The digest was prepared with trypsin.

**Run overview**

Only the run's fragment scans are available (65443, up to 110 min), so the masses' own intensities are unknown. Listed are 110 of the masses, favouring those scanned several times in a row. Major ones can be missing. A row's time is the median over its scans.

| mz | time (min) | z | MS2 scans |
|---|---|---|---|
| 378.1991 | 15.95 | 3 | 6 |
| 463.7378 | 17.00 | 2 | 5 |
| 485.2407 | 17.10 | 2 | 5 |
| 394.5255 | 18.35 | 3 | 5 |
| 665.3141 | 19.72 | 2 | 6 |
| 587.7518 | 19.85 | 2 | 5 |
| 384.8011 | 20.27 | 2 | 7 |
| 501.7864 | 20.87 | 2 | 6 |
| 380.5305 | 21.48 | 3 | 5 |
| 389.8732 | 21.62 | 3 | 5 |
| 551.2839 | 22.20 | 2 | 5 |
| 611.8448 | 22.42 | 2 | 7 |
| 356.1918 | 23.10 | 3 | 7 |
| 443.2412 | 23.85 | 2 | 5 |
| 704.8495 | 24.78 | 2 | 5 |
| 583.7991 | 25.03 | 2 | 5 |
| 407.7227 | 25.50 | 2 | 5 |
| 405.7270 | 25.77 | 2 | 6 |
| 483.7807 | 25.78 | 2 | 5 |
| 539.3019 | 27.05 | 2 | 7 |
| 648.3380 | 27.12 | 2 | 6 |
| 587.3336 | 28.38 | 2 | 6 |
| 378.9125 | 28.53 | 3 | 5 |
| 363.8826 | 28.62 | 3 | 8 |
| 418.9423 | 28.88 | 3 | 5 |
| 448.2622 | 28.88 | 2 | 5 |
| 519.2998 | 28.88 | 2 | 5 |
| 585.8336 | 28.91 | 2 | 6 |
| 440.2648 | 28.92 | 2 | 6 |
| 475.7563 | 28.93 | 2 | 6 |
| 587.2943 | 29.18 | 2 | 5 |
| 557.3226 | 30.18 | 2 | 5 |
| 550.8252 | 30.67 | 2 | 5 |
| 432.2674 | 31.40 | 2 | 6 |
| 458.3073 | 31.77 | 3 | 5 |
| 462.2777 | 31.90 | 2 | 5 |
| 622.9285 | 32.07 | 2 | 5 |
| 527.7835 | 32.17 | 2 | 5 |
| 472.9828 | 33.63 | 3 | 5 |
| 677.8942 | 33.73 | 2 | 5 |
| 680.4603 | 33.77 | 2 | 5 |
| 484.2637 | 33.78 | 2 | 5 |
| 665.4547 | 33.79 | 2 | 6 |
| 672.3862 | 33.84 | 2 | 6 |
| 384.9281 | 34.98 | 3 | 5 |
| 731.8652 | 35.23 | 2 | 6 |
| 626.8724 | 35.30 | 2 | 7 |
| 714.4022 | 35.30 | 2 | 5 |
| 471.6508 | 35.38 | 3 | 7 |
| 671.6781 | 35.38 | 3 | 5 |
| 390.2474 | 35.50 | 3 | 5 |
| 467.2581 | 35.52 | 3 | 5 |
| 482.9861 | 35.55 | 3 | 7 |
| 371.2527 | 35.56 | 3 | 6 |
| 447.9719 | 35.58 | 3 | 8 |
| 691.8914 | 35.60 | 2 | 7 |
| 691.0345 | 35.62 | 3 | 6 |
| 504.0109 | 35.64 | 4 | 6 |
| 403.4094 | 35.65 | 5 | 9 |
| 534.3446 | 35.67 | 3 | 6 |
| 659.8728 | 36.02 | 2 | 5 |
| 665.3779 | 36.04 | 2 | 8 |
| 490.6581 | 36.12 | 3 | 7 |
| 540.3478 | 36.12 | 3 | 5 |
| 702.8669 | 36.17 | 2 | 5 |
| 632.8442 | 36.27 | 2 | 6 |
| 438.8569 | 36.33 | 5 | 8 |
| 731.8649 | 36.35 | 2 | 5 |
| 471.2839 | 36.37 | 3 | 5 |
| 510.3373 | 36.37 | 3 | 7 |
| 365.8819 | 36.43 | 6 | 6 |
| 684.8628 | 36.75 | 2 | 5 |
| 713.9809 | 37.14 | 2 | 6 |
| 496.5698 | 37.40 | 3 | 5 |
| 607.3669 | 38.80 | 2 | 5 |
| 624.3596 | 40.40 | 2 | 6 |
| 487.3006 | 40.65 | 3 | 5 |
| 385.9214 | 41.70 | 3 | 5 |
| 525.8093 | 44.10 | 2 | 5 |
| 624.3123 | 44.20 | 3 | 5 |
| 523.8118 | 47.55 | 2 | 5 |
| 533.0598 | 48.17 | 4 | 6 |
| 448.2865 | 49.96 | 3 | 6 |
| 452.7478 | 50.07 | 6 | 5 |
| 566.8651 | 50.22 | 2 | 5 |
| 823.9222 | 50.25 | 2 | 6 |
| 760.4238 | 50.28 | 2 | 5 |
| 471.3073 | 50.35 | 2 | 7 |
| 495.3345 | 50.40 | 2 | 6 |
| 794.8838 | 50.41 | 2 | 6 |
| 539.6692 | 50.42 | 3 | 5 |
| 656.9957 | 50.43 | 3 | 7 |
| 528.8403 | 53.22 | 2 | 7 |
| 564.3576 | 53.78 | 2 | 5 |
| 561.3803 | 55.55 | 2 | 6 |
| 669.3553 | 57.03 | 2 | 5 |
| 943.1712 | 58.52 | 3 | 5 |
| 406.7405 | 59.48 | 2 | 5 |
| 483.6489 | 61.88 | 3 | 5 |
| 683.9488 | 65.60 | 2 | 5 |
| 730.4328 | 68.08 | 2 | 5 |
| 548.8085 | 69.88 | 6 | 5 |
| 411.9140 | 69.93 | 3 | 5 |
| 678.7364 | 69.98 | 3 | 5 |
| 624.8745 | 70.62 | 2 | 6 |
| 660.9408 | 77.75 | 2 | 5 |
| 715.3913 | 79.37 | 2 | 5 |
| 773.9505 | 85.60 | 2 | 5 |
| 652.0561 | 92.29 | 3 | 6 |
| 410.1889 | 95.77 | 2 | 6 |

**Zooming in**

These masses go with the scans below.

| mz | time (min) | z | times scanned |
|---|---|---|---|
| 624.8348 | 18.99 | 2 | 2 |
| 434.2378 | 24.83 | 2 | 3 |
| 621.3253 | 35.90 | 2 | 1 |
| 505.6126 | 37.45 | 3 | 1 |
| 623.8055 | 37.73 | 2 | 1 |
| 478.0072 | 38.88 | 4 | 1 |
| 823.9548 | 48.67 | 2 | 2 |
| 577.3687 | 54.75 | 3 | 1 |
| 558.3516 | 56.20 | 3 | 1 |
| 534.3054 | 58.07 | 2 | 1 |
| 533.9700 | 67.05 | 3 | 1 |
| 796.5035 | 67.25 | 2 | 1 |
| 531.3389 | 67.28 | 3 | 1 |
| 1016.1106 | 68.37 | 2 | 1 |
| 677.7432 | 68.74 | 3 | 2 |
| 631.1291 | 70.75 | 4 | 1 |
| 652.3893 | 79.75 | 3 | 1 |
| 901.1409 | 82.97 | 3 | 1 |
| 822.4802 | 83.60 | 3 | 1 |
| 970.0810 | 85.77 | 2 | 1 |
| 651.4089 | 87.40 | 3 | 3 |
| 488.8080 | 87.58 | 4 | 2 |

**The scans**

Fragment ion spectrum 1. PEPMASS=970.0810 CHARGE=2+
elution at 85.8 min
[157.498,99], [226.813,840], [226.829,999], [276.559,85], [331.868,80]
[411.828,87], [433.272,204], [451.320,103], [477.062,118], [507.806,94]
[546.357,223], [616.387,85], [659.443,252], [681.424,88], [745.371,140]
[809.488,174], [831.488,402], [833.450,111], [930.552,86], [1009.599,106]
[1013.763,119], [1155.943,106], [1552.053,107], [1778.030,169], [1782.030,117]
Leading candidate: (tmtpro)-GALLGDVSLGAVMK(tmtpro)
Probability: 0.99
Peak assignments: 433.272 (b2) | 451.320 (y1) | 546.357 (b3) | 659.443 (b4) | 681.424 (y3) | 809.488 (y5) | 831.488 (b6) | 930.552 (b7) | 1009.599 (y7)

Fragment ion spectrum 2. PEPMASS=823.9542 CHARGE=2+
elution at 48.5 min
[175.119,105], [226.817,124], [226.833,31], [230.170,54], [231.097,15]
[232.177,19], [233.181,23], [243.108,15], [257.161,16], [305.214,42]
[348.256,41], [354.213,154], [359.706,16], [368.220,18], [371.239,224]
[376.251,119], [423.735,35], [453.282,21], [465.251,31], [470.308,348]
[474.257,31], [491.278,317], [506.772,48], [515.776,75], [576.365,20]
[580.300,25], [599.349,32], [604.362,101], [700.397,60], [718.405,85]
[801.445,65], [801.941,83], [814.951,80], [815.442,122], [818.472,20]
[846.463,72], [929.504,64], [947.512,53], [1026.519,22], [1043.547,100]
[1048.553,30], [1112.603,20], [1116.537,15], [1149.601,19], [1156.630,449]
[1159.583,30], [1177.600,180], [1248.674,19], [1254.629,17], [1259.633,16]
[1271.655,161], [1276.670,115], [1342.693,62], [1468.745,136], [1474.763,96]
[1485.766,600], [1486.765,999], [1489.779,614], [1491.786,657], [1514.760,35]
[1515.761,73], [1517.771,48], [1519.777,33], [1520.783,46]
Leading candidate: (tmtpro)-ADINQTTEVPVR
Probability: 0.99
Peak assignments: 175.119 (y1) | 231.097 (internal TE) | 243.108 (internal NQ) | 257.161 (y2-NH3) | 305.214 (tag ion) | 348.256 (a1) | 354.213 (y3-NH3) | 371.239 (y3) | 376.251 (b1) | 453.282 (y4-NH3) | 465.251 (y8 2+) | 470.308 (y4) | 491.278 (b2) | 576.365 (a3) | 599.349 (y5) | 604.362 (b3) | 700.397 (y6) | 718.405 (b4) | 801.445 (y7) | 814.951 (parent-H2O 2+) | 815.442 (parent-NH3 2+) | 818.472 (a5) | 846.463 (b5) | 929.504 (y8) | 947.512 (b6) | 1026.519 (y9-NH3) | 1043.547 (y9) | 1048.553 (b7) | 1149.601 (a8) | 1156.630 (y10) | 1159.583 (b8-H2O) | 1177.600 (b8) | 1248.674 (a9) | 1254.629 (y11-NH3) | 1259.633 (b9-NH3) | 1271.655 (y11) | 1276.670 (b9)

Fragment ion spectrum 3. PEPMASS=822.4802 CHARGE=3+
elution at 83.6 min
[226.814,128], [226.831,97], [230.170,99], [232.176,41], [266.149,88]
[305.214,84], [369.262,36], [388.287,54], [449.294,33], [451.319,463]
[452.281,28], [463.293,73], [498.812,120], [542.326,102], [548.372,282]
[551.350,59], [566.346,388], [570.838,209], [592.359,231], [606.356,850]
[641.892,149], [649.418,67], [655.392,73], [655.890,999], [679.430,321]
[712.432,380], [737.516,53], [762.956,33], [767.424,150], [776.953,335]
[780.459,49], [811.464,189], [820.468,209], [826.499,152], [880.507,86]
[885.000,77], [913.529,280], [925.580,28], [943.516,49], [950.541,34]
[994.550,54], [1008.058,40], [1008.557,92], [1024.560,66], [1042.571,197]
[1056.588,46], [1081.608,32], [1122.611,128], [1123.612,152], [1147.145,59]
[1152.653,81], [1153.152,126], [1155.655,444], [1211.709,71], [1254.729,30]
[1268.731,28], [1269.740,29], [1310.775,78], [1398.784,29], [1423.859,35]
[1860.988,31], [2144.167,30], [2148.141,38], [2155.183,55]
Leading candidate: (tmtpro)-K(tmtpro)GMASGAVIESFLDK(tmtpro)
Probability: 0.99
Peak assignments: 305.214 (tag ion) | 369.262 (b1 2+) | 451.319 (y1) | 463.293 (b3 2+) | 498.812 (b4 2+) | 542.326 (b5 2+) | 566.346 (y2) | 570.838 (b6 2+) | 606.356 (b7 2+) | 655.890 (b8 2+) | 679.430 (y3) | 712.432 (b9 2+) | 737.516 (b1) | 776.953 (b10 2+) | 811.464 (b11-H2O 2+) | 820.468 (b11 2+) | 826.499 (y4) | 885.000 (b12-H2O 2+) | 913.529 (y5) | 925.580 (b3) | 950.541 (b13 2+) | 1008.058 (b14 2+) | 1008.557 (b14 2+ M+1) | 1024.560 (y6-H2O) | 1042.571 (y6) | 1155.655 (y7) | 1211.709 (b7) | 1254.729 (y8) | 1310.775 (b8) | 1423.859 (b9)

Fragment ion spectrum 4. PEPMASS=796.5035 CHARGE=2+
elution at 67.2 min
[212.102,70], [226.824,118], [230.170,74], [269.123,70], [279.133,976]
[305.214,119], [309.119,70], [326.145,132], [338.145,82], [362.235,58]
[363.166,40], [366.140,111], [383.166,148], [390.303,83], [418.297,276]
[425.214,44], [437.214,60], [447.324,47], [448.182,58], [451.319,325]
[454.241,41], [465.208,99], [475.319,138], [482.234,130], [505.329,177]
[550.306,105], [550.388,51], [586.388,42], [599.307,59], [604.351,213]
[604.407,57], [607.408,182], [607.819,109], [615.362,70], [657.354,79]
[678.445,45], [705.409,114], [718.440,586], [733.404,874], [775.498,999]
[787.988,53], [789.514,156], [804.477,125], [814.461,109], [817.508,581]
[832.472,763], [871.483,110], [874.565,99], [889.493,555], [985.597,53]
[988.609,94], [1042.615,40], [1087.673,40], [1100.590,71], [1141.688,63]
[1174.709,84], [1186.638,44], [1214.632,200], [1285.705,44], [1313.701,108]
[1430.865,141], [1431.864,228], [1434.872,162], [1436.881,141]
Leading candidate: (tmtpro)-LSVNVPAGVK(tmtpro)
Probability: 0.99
Peak assignments: 305.214 (tag ion) | 390.303 (a1) | 418.297 (b1) | 451.319 (y1) | 505.329 (b2) | 550.388 (y2) | 586.388 (b3-H2O) | 607.408 (y3) | 678.445 (y4) | 718.440 (b4) | 775.498 (y5) | 787.988 (parent-NH3 2+) | 789.514 (a5) | 817.508 (b5) | 874.565 (y6) | 985.597 (b7) | 988.609 (y7) | 1042.615 (b8) | 1087.673 (y8) | 1141.688 (b9) | 1174.709 (y9)

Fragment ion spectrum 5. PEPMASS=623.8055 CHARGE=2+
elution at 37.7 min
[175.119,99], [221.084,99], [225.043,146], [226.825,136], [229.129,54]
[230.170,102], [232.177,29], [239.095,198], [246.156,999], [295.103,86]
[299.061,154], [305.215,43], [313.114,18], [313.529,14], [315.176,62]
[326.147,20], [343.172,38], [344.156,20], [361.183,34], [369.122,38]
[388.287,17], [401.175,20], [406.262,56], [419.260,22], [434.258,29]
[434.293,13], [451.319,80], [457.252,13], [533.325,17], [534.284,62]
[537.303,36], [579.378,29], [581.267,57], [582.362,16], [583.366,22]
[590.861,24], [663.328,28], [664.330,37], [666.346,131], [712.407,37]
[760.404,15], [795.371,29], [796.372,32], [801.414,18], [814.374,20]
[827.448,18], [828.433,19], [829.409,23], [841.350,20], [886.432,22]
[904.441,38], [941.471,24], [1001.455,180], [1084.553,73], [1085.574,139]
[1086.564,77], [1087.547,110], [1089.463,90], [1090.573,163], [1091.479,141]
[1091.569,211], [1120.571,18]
Leading candidate: (tmtpro)-TMEYGN(deam)AR
Probability: 0.99
Peak assignments: 175.119 (y1) | 229.129 (y2-NH3) | 246.156 (y2) | 305.215 (tag ion) | 343.172 (y3-H2O) | 344.156 (y3-NH3) | 361.183 (y3) | 401.175 (y4-NH3) | 406.262 (b1) | 537.303 (b2) | 581.267 (y5) | 666.346 (b3) | 801.414 (a4) | 829.409 (b4) | 841.350 (y7) | 886.432 (b5) | 1001.455 (b6)

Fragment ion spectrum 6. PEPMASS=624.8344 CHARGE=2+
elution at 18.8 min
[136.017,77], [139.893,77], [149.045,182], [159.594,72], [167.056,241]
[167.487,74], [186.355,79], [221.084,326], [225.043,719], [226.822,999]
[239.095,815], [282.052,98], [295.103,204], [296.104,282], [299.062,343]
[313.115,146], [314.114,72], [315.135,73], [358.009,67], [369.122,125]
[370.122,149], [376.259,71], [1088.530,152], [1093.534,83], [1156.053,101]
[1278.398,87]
Leading candidate: no reliable match

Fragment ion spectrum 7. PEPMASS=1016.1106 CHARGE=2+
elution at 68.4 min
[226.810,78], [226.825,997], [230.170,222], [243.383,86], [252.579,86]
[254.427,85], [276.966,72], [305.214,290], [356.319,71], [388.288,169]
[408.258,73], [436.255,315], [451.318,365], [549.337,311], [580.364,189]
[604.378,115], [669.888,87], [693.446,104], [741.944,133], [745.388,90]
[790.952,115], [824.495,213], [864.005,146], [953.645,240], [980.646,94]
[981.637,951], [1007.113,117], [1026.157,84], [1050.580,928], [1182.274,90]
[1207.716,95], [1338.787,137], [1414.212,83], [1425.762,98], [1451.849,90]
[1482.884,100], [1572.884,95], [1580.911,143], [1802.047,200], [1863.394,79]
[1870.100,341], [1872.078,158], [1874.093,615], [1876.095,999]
Leading candidate: (tmtpro)-MLK(tmtpro)PEMIEK(tmtpro)
Probability: 0.99
Peak assignments: 305.214 (tag ion) | 408.258 (a1) | 436.255 (b1) | 451.318 (y1) | 549.337 (b2) | 580.364 (y2) | 604.378 (b5 2+) | 669.888 (b6 2+) | 693.446 (y3) | 741.944 (y7 2+) | 790.952 (b8 2+) | 824.495 (y4) | 953.645 (a3) | 981.637 (b3) | 1007.113 (parent-H2O 2+) | 1050.580 (y6) | 1207.716 (b5) | 1338.787 (b6) | 1451.849 (b7) | 1482.884 (y7) | 1580.911 (b8)

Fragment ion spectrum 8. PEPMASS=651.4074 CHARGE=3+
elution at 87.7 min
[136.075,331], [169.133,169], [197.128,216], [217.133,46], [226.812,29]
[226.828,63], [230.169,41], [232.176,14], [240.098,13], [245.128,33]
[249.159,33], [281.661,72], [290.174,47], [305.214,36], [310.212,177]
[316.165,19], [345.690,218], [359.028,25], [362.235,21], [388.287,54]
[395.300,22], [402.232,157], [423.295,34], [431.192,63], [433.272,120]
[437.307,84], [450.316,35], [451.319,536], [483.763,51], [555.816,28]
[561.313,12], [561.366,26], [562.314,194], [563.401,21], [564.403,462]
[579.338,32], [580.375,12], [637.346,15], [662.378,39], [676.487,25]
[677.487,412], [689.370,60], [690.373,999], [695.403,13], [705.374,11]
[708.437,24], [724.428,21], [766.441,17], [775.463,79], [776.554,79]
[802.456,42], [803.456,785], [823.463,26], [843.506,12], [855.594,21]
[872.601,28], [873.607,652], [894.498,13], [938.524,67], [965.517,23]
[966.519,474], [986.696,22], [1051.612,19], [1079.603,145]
Leading candidate: (tmtpro)-GAEQIYIPVLIK(tmtpro)
Probability: 0.99
Peak assignments: 136.075 (Y immonium) | 169.133 (internal PV-CO) | 197.128 (internal PV) | 305.214 (tag ion) | 310.212 (internal IPV) | 362.235 (b1) | 423.295 (internal IPVL) | 433.272 (b2) | 437.307 (y5 2+) | 451.319 (y1) | 562.314 (b3) | 564.403 (y2) | 662.378 (a4) | 677.487 (y3) | 690.373 (b4) | 775.463 (a5) | 776.554 (y4) | 803.456 (b5) | 873.607 (y5) | 938.524 (a6) | 966.519 (b6) | 986.696 (y6) | 1051.612 (a7) | 1079.603 (b7)

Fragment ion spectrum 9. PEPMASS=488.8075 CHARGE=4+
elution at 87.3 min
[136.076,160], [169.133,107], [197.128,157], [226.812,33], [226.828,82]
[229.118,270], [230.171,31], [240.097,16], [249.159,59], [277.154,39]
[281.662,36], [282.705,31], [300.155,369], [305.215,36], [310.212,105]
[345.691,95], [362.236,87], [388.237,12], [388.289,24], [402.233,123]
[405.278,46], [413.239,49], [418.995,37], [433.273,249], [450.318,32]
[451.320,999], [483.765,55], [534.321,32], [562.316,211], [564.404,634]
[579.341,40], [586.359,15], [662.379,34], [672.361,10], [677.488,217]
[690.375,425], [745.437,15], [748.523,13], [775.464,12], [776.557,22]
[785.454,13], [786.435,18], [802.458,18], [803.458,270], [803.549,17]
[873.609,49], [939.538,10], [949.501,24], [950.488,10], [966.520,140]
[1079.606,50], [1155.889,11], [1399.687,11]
The same neutral mass as scan 8, in a different charge state and at about the same time. Shared peaks include that scan's b5, b6, b7, y1, y2, y3, y4 and y5.
Leading candidate: (tmtpro)-GAEQIYIPVLIK(tmtpro)
Probability: 0.99
Peak assignments: 136.076 (Y immonium) | 169.133 (internal PV-CO) | 197.128 (internal PV) | 249.159 (internal IY-CO) | 277.154 (internal IY) | 282.705 (y2 2+) | 305.215 (tag ion) | 310.212 (internal IPV) | 362.236 (b1) | 405.278 (a2) | 433.273 (b2) | 451.320 (y1) | 534.321 (a3) | 562.316 (b3) | 564.404 (y2) | 662.379 (a4) | 672.361 (b4-H2O) | 677.488 (y3) | 690.375 (b4) | 775.464 (a5) | 776.557 (y4) | 785.454 (b5-H2O) | 786.435 (b5-NH3) | 803.458 (b5) | 873.609 (y5) | 949.501 (b6-NH3) | 966.520 (b6) | 1079.606 (b7)

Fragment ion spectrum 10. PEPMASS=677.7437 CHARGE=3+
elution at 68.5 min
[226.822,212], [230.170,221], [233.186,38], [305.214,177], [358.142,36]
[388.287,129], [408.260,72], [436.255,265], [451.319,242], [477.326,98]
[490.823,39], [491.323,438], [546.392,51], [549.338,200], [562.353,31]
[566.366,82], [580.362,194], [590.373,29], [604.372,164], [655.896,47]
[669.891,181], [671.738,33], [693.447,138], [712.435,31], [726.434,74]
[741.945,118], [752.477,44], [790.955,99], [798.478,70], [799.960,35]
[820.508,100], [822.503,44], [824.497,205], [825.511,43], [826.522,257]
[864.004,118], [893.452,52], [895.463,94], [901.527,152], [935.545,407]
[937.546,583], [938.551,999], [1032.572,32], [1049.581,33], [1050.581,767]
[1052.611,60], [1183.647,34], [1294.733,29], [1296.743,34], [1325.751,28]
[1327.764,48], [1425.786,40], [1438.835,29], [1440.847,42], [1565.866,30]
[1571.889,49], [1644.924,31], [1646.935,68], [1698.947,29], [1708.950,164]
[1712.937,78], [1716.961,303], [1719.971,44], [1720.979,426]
The same neutral mass as scan 7, at another charge and at about the same time. Recurring here: that scan's b5 2+, b6 2+, b8 2+, y1, y2, y3, y6 and y7 2+.
Leading candidate: (tmtpro)-MLK(tmtpro)PEMIEK(tmtpro)
Probability: 0.99
Peak assignments: 305.214 (tag ion) | 358.142 (internal PEM) | 408.260 (a1) | 436.255 (b1) | 451.319 (y1) | 491.323 (b3 2+) | 549.338 (b2) | 562.353 (y2-H2O) | 580.362 (y2) | 604.372 (b5 2+) | 669.891 (b6 2+) | 671.738 (parent-H2O 3+) | 693.447 (y3) | 726.434 (b7 2+) | 741.945 (y7 2+) | 790.955 (b8 2+) | 1032.572 (y6-H2O) | 1050.581 (y6)

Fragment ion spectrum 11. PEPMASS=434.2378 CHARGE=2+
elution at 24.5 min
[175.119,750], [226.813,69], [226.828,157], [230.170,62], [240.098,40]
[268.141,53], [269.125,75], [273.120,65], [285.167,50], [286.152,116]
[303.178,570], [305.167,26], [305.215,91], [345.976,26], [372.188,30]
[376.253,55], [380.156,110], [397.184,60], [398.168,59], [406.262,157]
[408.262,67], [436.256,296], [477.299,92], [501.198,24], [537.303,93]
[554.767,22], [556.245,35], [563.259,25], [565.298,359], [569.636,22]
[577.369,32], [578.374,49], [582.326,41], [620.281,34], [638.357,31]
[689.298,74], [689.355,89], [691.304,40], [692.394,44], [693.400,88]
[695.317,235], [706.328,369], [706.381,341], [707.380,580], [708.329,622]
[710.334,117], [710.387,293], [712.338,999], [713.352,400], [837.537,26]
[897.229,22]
Leading candidate: no reliable match

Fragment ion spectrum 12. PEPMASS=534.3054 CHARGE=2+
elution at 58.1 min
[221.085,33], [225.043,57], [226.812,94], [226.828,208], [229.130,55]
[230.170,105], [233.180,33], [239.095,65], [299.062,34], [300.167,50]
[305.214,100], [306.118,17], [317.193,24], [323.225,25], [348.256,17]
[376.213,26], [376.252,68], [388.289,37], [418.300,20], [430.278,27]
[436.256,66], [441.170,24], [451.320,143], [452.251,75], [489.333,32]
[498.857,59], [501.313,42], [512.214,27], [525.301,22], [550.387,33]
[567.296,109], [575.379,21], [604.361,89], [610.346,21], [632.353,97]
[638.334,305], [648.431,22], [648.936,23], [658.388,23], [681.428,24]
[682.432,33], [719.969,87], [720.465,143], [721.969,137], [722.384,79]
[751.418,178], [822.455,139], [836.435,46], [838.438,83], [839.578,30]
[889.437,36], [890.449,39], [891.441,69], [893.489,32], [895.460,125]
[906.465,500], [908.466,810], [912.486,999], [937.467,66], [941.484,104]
Leading candidate: (tmtpro)-MMALAAR
Probability: 0.99
Peak assignments: 229.130 (y2-NH3) | 300.167 (y3-NH3) | 305.214 (tag ion) | 317.193 (y3) | 430.278 (y4) | 436.256 (b1) | 501.313 (y5) | 525.301 (parent-H2O 2+) | 567.296 (b2) | 632.353 (y6) | 638.334 (b3) | 751.418 (b4) | 822.455 (b5) | 893.489 (b6)

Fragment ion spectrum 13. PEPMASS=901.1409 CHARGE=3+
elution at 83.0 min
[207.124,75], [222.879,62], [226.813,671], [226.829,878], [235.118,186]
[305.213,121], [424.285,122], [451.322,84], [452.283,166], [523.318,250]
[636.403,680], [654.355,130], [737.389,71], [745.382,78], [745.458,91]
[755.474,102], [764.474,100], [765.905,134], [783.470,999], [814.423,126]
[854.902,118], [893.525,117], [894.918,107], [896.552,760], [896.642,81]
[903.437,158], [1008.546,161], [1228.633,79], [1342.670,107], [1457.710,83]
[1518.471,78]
Leading candidate: (tmtpro)-FAIFIPHNDNGYDEAK(tmtpro)IE
Probability: 0.99
Peak assignments: 207.124 (internal PH-CO) | 235.118 (internal PH) | 305.213 (tag ion) | 424.285 (a1) | 452.283 (b1) | 523.318 (b2) | 636.403 (b3) | 737.389 (b10 2+) | 755.474 (a4) | 764.474 (y4) | 765.905 (b11 2+) | 783.470 (b4) | 854.902 (y12 2+) | 893.525 (y5) | 894.918 (y13-NH3 2+) | 896.552 (b5) | 903.437 (y13 2+) | 1008.546 (y6) | 1228.633 (y8) | 1342.670 (y9) | 1457.710 (y10)

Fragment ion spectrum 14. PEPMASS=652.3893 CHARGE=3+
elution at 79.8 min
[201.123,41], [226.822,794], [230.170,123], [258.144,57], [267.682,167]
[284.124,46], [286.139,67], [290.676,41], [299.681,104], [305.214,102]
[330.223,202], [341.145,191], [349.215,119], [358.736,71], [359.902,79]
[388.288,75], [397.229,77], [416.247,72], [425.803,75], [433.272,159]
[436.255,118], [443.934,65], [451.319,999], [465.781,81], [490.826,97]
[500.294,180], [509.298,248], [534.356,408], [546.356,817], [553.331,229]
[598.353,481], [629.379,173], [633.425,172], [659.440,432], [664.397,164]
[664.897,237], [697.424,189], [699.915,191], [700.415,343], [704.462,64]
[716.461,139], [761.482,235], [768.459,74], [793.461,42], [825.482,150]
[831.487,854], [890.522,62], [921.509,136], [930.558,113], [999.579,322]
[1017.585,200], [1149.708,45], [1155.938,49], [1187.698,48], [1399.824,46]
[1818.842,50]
Compared with scan 1, the neutral mass is about 16.00 Da heavier. The peaks in common include that scan's b2, b3, b4, b6, b7 and y1. Shifted by that mass: that scan's y3 to 697.424, y5 to 825.482.
Leading candidate: (tmtpro)-GALLGDVSLGAVM(ox)K(tmtpro)
Probability: 0.99
Peak assignments: 201.123 (internal SL) | 258.144 (internal SLG) | 267.682 (y2-CH4SO 2+) | 286.139 (internal LGD) | 299.681 (y2 2+) | 305.214 (tag ion) | 349.215 (y3 2+) | 433.272 (b2) | 451.319 (y1) | 534.356 (y2-CH4SO) | 546.356 (b3) | 598.353 (y2) | 633.425 (y3-CH4SO) | 659.440 (b4) | 697.424 (y3) | 704.462 (y4-CH4SO) | 716.461 (b5) | 761.482 (y5-CH4SO) | 768.459 (y4) | 825.482 (y5) | 831.487 (b6) | 930.558 (b7) | 999.579 (b8-H2O) | 1017.585 (b8) | 1187.698 (b10)

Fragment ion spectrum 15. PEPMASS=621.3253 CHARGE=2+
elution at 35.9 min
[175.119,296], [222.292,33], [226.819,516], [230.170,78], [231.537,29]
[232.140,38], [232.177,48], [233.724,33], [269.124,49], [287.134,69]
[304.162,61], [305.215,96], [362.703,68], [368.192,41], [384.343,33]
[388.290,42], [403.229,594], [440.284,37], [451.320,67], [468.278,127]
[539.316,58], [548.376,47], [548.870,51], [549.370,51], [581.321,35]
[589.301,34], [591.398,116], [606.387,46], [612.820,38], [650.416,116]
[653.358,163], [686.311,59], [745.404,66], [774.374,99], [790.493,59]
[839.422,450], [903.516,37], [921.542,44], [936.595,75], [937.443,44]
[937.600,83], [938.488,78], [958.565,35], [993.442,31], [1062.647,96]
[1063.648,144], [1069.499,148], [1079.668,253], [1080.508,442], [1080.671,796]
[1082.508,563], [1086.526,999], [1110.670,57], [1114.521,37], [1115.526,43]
Leading candidate: (tmtpro)-YANADVER
Probability: 0.99
Peak assignments: 175.119 (y1) | 287.134 (y2-NH3) | 304.162 (y2) | 305.215 (tag ion) | 403.229 (y3) | 440.284 (a1) | 468.278 (b1) | 539.316 (b2) | 612.820 (parent-NH3 2+) | 653.358 (b3) | 686.311 (y6-NH3) | 774.374 (y7) | 839.422 (b5) | 938.488 (b6)

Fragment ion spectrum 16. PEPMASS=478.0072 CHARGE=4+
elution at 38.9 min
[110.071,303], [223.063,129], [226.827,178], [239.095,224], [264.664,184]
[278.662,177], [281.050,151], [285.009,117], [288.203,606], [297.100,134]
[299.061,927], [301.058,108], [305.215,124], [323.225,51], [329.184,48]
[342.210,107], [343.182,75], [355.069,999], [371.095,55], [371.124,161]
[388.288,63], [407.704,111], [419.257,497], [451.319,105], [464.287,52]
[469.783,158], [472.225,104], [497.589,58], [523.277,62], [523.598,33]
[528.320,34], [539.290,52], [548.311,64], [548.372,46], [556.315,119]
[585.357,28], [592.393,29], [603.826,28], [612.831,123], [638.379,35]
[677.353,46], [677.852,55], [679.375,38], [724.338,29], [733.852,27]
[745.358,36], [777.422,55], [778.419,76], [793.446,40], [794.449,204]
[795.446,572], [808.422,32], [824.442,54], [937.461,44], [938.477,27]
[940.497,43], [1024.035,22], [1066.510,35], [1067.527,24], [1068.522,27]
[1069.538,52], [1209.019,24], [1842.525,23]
Leading candidate: (tmtpro)-NHEEEMK(tmtpro)DLR
Probability: 0.99
Peak assignments: 110.071 (H immonium) | 278.662 (b2 2+) | 288.203 (y2) | 305.215 (tag ion) | 343.182 (b3 2+) | 407.704 (b4 2+) | 419.257 (b1) | 472.225 (b5 2+) | 497.589 (y9 3+) | 528.320 (a2) | 539.290 (b2-NH3) | 548.311 (y6 2+) | 556.315 (b2) | 603.826 (y7-H2O 2+) | 612.831 (y7 2+) | 677.353 (y8 2+) | 677.852 (y8 2+ M+1) | 679.375 (internal MK(tmtpro)D) | 808.422 (internal EMK(tmtpro)D)

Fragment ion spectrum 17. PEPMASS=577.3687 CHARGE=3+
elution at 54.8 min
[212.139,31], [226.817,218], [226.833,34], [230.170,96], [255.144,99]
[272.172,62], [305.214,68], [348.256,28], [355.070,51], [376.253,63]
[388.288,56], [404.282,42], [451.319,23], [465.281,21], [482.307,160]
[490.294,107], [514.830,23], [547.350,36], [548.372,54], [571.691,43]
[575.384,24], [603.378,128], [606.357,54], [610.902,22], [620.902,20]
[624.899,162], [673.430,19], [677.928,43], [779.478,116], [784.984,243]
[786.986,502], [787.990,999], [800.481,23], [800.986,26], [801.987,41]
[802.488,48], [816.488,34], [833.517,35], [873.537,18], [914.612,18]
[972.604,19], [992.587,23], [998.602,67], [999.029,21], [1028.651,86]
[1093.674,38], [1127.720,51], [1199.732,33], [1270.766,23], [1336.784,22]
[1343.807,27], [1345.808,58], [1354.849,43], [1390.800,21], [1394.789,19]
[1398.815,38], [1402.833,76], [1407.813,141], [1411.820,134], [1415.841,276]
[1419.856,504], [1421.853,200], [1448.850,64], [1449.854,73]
Leading candidate: (tmtpro)-ANLVNK(tmtpro)PLPR
Probability: 0.99
Peak assignments: 255.144 (y2-NH3) | 272.172 (y2) | 305.214 (tag ion) | 348.256 (a1) | 376.253 (b1) | 465.281 (y4-NH3) | 482.307 (y4) | 490.294 (b2) | 514.830 (y6 2+) | 571.691 (parent-NH3 3+) | 575.384 (a3) | 603.378 (b3) | 620.902 (y8 2+) | 624.899 (b6 2+) | 673.430 (b7 2+) | 677.928 (y9 2+) | 816.488 (b5) | 914.612 (y5) | 1028.651 (y6) | 1127.720 (y7) | 1354.849 (y9)

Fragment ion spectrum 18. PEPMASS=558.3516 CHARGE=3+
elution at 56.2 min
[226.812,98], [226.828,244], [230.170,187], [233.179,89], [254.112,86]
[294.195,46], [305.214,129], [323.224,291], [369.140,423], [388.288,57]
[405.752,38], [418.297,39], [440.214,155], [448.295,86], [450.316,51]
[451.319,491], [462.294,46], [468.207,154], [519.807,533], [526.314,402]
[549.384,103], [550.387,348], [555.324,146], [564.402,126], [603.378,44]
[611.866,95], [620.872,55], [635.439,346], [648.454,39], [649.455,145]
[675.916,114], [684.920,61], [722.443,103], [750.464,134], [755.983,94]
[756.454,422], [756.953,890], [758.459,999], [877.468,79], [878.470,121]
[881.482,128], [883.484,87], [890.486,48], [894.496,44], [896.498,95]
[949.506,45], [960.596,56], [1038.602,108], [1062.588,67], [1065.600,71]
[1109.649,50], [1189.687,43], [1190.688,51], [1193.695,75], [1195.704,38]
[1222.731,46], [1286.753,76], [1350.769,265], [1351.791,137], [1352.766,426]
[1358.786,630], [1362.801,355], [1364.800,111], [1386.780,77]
Leading candidate: (tmtpro)-YLSVRWLK(tmtpro)
Probability: 0.30
Peak assignments: 305.214 (tag ion) | 451.319 (y1) | 462.294 (b5 2+) | 555.324 (b6 2+) | 564.402 (y2) | 603.378 (y7 2+) | 611.866 (b7 2+) | 1109.649 (b6) | 1222.731 (b7)

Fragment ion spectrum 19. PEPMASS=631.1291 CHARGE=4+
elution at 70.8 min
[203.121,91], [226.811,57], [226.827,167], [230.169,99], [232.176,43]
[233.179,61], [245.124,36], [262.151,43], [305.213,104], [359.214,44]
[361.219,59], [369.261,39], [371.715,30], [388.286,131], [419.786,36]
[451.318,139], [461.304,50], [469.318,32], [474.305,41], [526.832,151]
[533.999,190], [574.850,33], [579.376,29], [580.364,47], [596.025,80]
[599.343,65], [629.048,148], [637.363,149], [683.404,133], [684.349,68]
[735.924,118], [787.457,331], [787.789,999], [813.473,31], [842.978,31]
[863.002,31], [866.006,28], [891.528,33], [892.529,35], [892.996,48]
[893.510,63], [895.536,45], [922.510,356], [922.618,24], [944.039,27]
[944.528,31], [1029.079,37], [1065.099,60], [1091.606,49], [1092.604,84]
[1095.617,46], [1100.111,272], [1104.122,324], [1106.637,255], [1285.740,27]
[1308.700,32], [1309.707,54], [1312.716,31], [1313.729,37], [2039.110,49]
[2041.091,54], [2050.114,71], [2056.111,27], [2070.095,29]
Leading candidate: (tmtpro)-K(tmtpro)TVDK(tmtpro)DWVYIVSR
Probability: 0.99
Peak assignments: 245.124 (y2-NH3) | 262.151 (y2) | 305.213 (tag ion) | 361.219 (y3) | 369.261 (b1 2+) | 419.786 (b2 2+) | 469.318 (b3 2+) | 474.305 (y4) | 526.832 (b4 2+) | 533.999 (b6 3+) | 596.025 (b7 3+) | 629.048 (b8 3+) | 637.363 (y5) | 683.404 (b9 3+) | 892.996 (y12 2+) | 922.510 (y7)

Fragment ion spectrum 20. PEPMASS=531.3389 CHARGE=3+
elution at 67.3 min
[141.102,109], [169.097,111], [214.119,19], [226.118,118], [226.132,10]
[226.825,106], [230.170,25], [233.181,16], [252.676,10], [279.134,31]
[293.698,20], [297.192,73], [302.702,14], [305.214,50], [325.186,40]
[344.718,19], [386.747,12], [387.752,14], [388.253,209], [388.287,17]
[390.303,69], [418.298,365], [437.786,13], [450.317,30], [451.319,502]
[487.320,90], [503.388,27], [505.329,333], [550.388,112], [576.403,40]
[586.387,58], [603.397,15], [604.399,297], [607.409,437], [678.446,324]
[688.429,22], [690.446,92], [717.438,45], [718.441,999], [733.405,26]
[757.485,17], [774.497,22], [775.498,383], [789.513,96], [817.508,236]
Same neutral mass as scan 4, in a different charge state and at about the same time. The peaks in common include that scan's b2, b4, b5, y1, y2, y3, y4 and y5.
Leading candidate: (tmtpro)-LSVNVPAGVK(tmtpro)
Probability: 0.99
Peak assignments: 141.102 (internal PA-CO) | 169.097 (internal PA) | 214.119 (internal VN) | 226.118 (internal PAG) | 305.214 (tag ion) | 325.186 (internal VPAG) | 388.253 (y5 2+) | 390.303 (a1) | 418.298 (b1) | 437.786 (y6 2+) | 451.319 (y1) | 487.320 (b2-H2O) | 505.329 (b2) | 550.388 (y2) | 576.403 (a3) | 586.387 (b3-H2O) | 604.399 (b3) | 607.409 (y3) | 678.446 (y4) | 690.446 (a4) | 718.441 (b4) | 775.498 (y5) | 789.513 (a5) | 817.508 (b5)

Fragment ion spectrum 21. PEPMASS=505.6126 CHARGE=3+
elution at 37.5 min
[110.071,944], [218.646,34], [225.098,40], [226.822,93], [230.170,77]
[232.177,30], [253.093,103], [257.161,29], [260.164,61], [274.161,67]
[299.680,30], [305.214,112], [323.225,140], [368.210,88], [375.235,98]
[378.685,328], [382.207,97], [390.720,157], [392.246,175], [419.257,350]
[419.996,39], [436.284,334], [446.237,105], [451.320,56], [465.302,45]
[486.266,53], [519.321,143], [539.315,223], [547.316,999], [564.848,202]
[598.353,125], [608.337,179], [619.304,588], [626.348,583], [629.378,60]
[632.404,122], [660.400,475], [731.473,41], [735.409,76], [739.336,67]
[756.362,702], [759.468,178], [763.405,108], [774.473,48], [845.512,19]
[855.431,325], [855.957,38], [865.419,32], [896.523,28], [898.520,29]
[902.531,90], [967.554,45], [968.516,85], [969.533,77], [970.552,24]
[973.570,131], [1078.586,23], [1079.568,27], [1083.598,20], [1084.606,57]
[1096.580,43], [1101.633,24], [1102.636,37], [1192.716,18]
Leading candidate: (tmtpro)-NQLVHDETVR
Probability: 0.99
Peak assignments: 110.071 (H immonium) | 225.098 (internal HD-CO) | 253.093 (internal HD) | 257.161 (y2-NH3) | 305.214 (tag ion) | 375.235 (y3) | 378.685 (y6 2+) | 419.257 (b1) | 486.266 (y4-H2O) | 519.321 (a2) | 547.316 (b2) | 619.304 (y5) | 632.404 (a3) | 660.400 (b3) | 731.473 (a4) | 739.336 (y6-NH3) | 756.362 (y6) | 759.468 (b4) | 855.431 (y7) | 896.523 (b5) | 968.516 (y8) | 1096.580 (y9)

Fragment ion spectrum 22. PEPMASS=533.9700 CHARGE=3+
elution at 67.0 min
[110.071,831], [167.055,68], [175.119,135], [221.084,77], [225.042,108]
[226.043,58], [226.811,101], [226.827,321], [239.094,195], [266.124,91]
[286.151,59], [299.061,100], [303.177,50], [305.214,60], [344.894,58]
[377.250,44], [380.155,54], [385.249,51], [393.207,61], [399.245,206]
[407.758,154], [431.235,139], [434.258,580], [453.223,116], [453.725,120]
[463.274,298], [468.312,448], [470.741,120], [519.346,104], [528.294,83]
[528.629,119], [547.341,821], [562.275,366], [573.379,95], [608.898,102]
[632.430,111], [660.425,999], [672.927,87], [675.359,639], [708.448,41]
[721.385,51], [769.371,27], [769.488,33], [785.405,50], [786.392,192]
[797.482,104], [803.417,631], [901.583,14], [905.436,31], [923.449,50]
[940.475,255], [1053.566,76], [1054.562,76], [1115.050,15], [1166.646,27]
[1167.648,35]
Leading candidate: (tmtpro)-EILHQLMQQR
Probability: 0.99
Peak assignments: 110.071 (H immonium) | 175.119 (y1) | 266.124 (internal HQ) | 286.151 (y2-NH3) | 303.177 (y2) | 305.214 (tag ion) | 399.245 (b4 2+) | 431.235 (y3) | 434.258 (b1) | 463.274 (b5 2+) | 470.741 (y7 2+) | 519.346 (a2) | 528.294 (parent-NH3 3+) | 528.629 (parent-NH3 3+ M+1) | 547.341 (b2) | 562.275 (y4) | 632.430 (a3) | 660.425 (b3) | 675.359 (y5) | 769.488 (a4) | 786.392 (y6-NH3) | 797.482 (b4) | 803.417 (y6) | 923.449 (y7-NH3) | 940.475 (y7) | 1053.566 (y8) | 1054.562 (y8 M+1) | 1166.646 (y9) | 1167.648 (y9 M+1)

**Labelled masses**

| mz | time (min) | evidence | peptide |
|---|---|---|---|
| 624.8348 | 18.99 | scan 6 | not assigned |
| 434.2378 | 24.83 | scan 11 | not assigned |
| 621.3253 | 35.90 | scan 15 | (tmtpro)-YANADVER |
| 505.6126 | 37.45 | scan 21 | (tmtpro)-NQLVHDETVR |
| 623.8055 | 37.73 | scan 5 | (tmtpro)-TMEYGN(deam)AR |
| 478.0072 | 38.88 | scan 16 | (tmtpro)-NHEEEMK(tmtpro)DLR |
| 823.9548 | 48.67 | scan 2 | (tmtpro)-ADINQTTEVPVR |
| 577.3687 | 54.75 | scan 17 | (tmtpro)-ANLVNK(tmtpro)PLPR |
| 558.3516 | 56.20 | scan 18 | (tmtpro)-YLSVRWLK(tmtpro) (only a guess) |
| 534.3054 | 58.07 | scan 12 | (tmtpro)-MMALAAR |
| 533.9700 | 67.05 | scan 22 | (tmtpro)-EILHQLMQQR |
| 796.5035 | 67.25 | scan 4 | (tmtpro)-LSVNVPAGVK(tmtpro) |
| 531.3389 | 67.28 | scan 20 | (tmtpro)-LSVNVPAGVK(tmtpro) |
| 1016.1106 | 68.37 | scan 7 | (tmtpro)-MLK(tmtpro)PEMIEK(tmtpro) |
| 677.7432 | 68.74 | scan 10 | (tmtpro)-MLK(tmtpro)PEMIEK(tmtpro) |
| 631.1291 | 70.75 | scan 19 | (tmtpro)-K(tmtpro)TVDK(tmtpro)DWVYIVSR |
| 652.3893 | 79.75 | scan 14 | (tmtpro)-GALLGDVSLGAVM(ox)K(tmtpro) |
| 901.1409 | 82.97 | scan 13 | (tmtpro)-FAIFIPHNDNGYDEAK(tmtpro)IE |
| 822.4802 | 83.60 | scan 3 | (tmtpro)-K(tmtpro)GMASGAVIESFLDK(tmtpro) |
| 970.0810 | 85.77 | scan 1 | (tmtpro)-GALLGDVSLGAVMK(tmtpro) |
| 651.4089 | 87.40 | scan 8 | (tmtpro)-GAEQIYIPVLIK(tmtpro) |
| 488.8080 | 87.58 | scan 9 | (tmtpro)-GAEQIYIPVLIK(tmtpro) |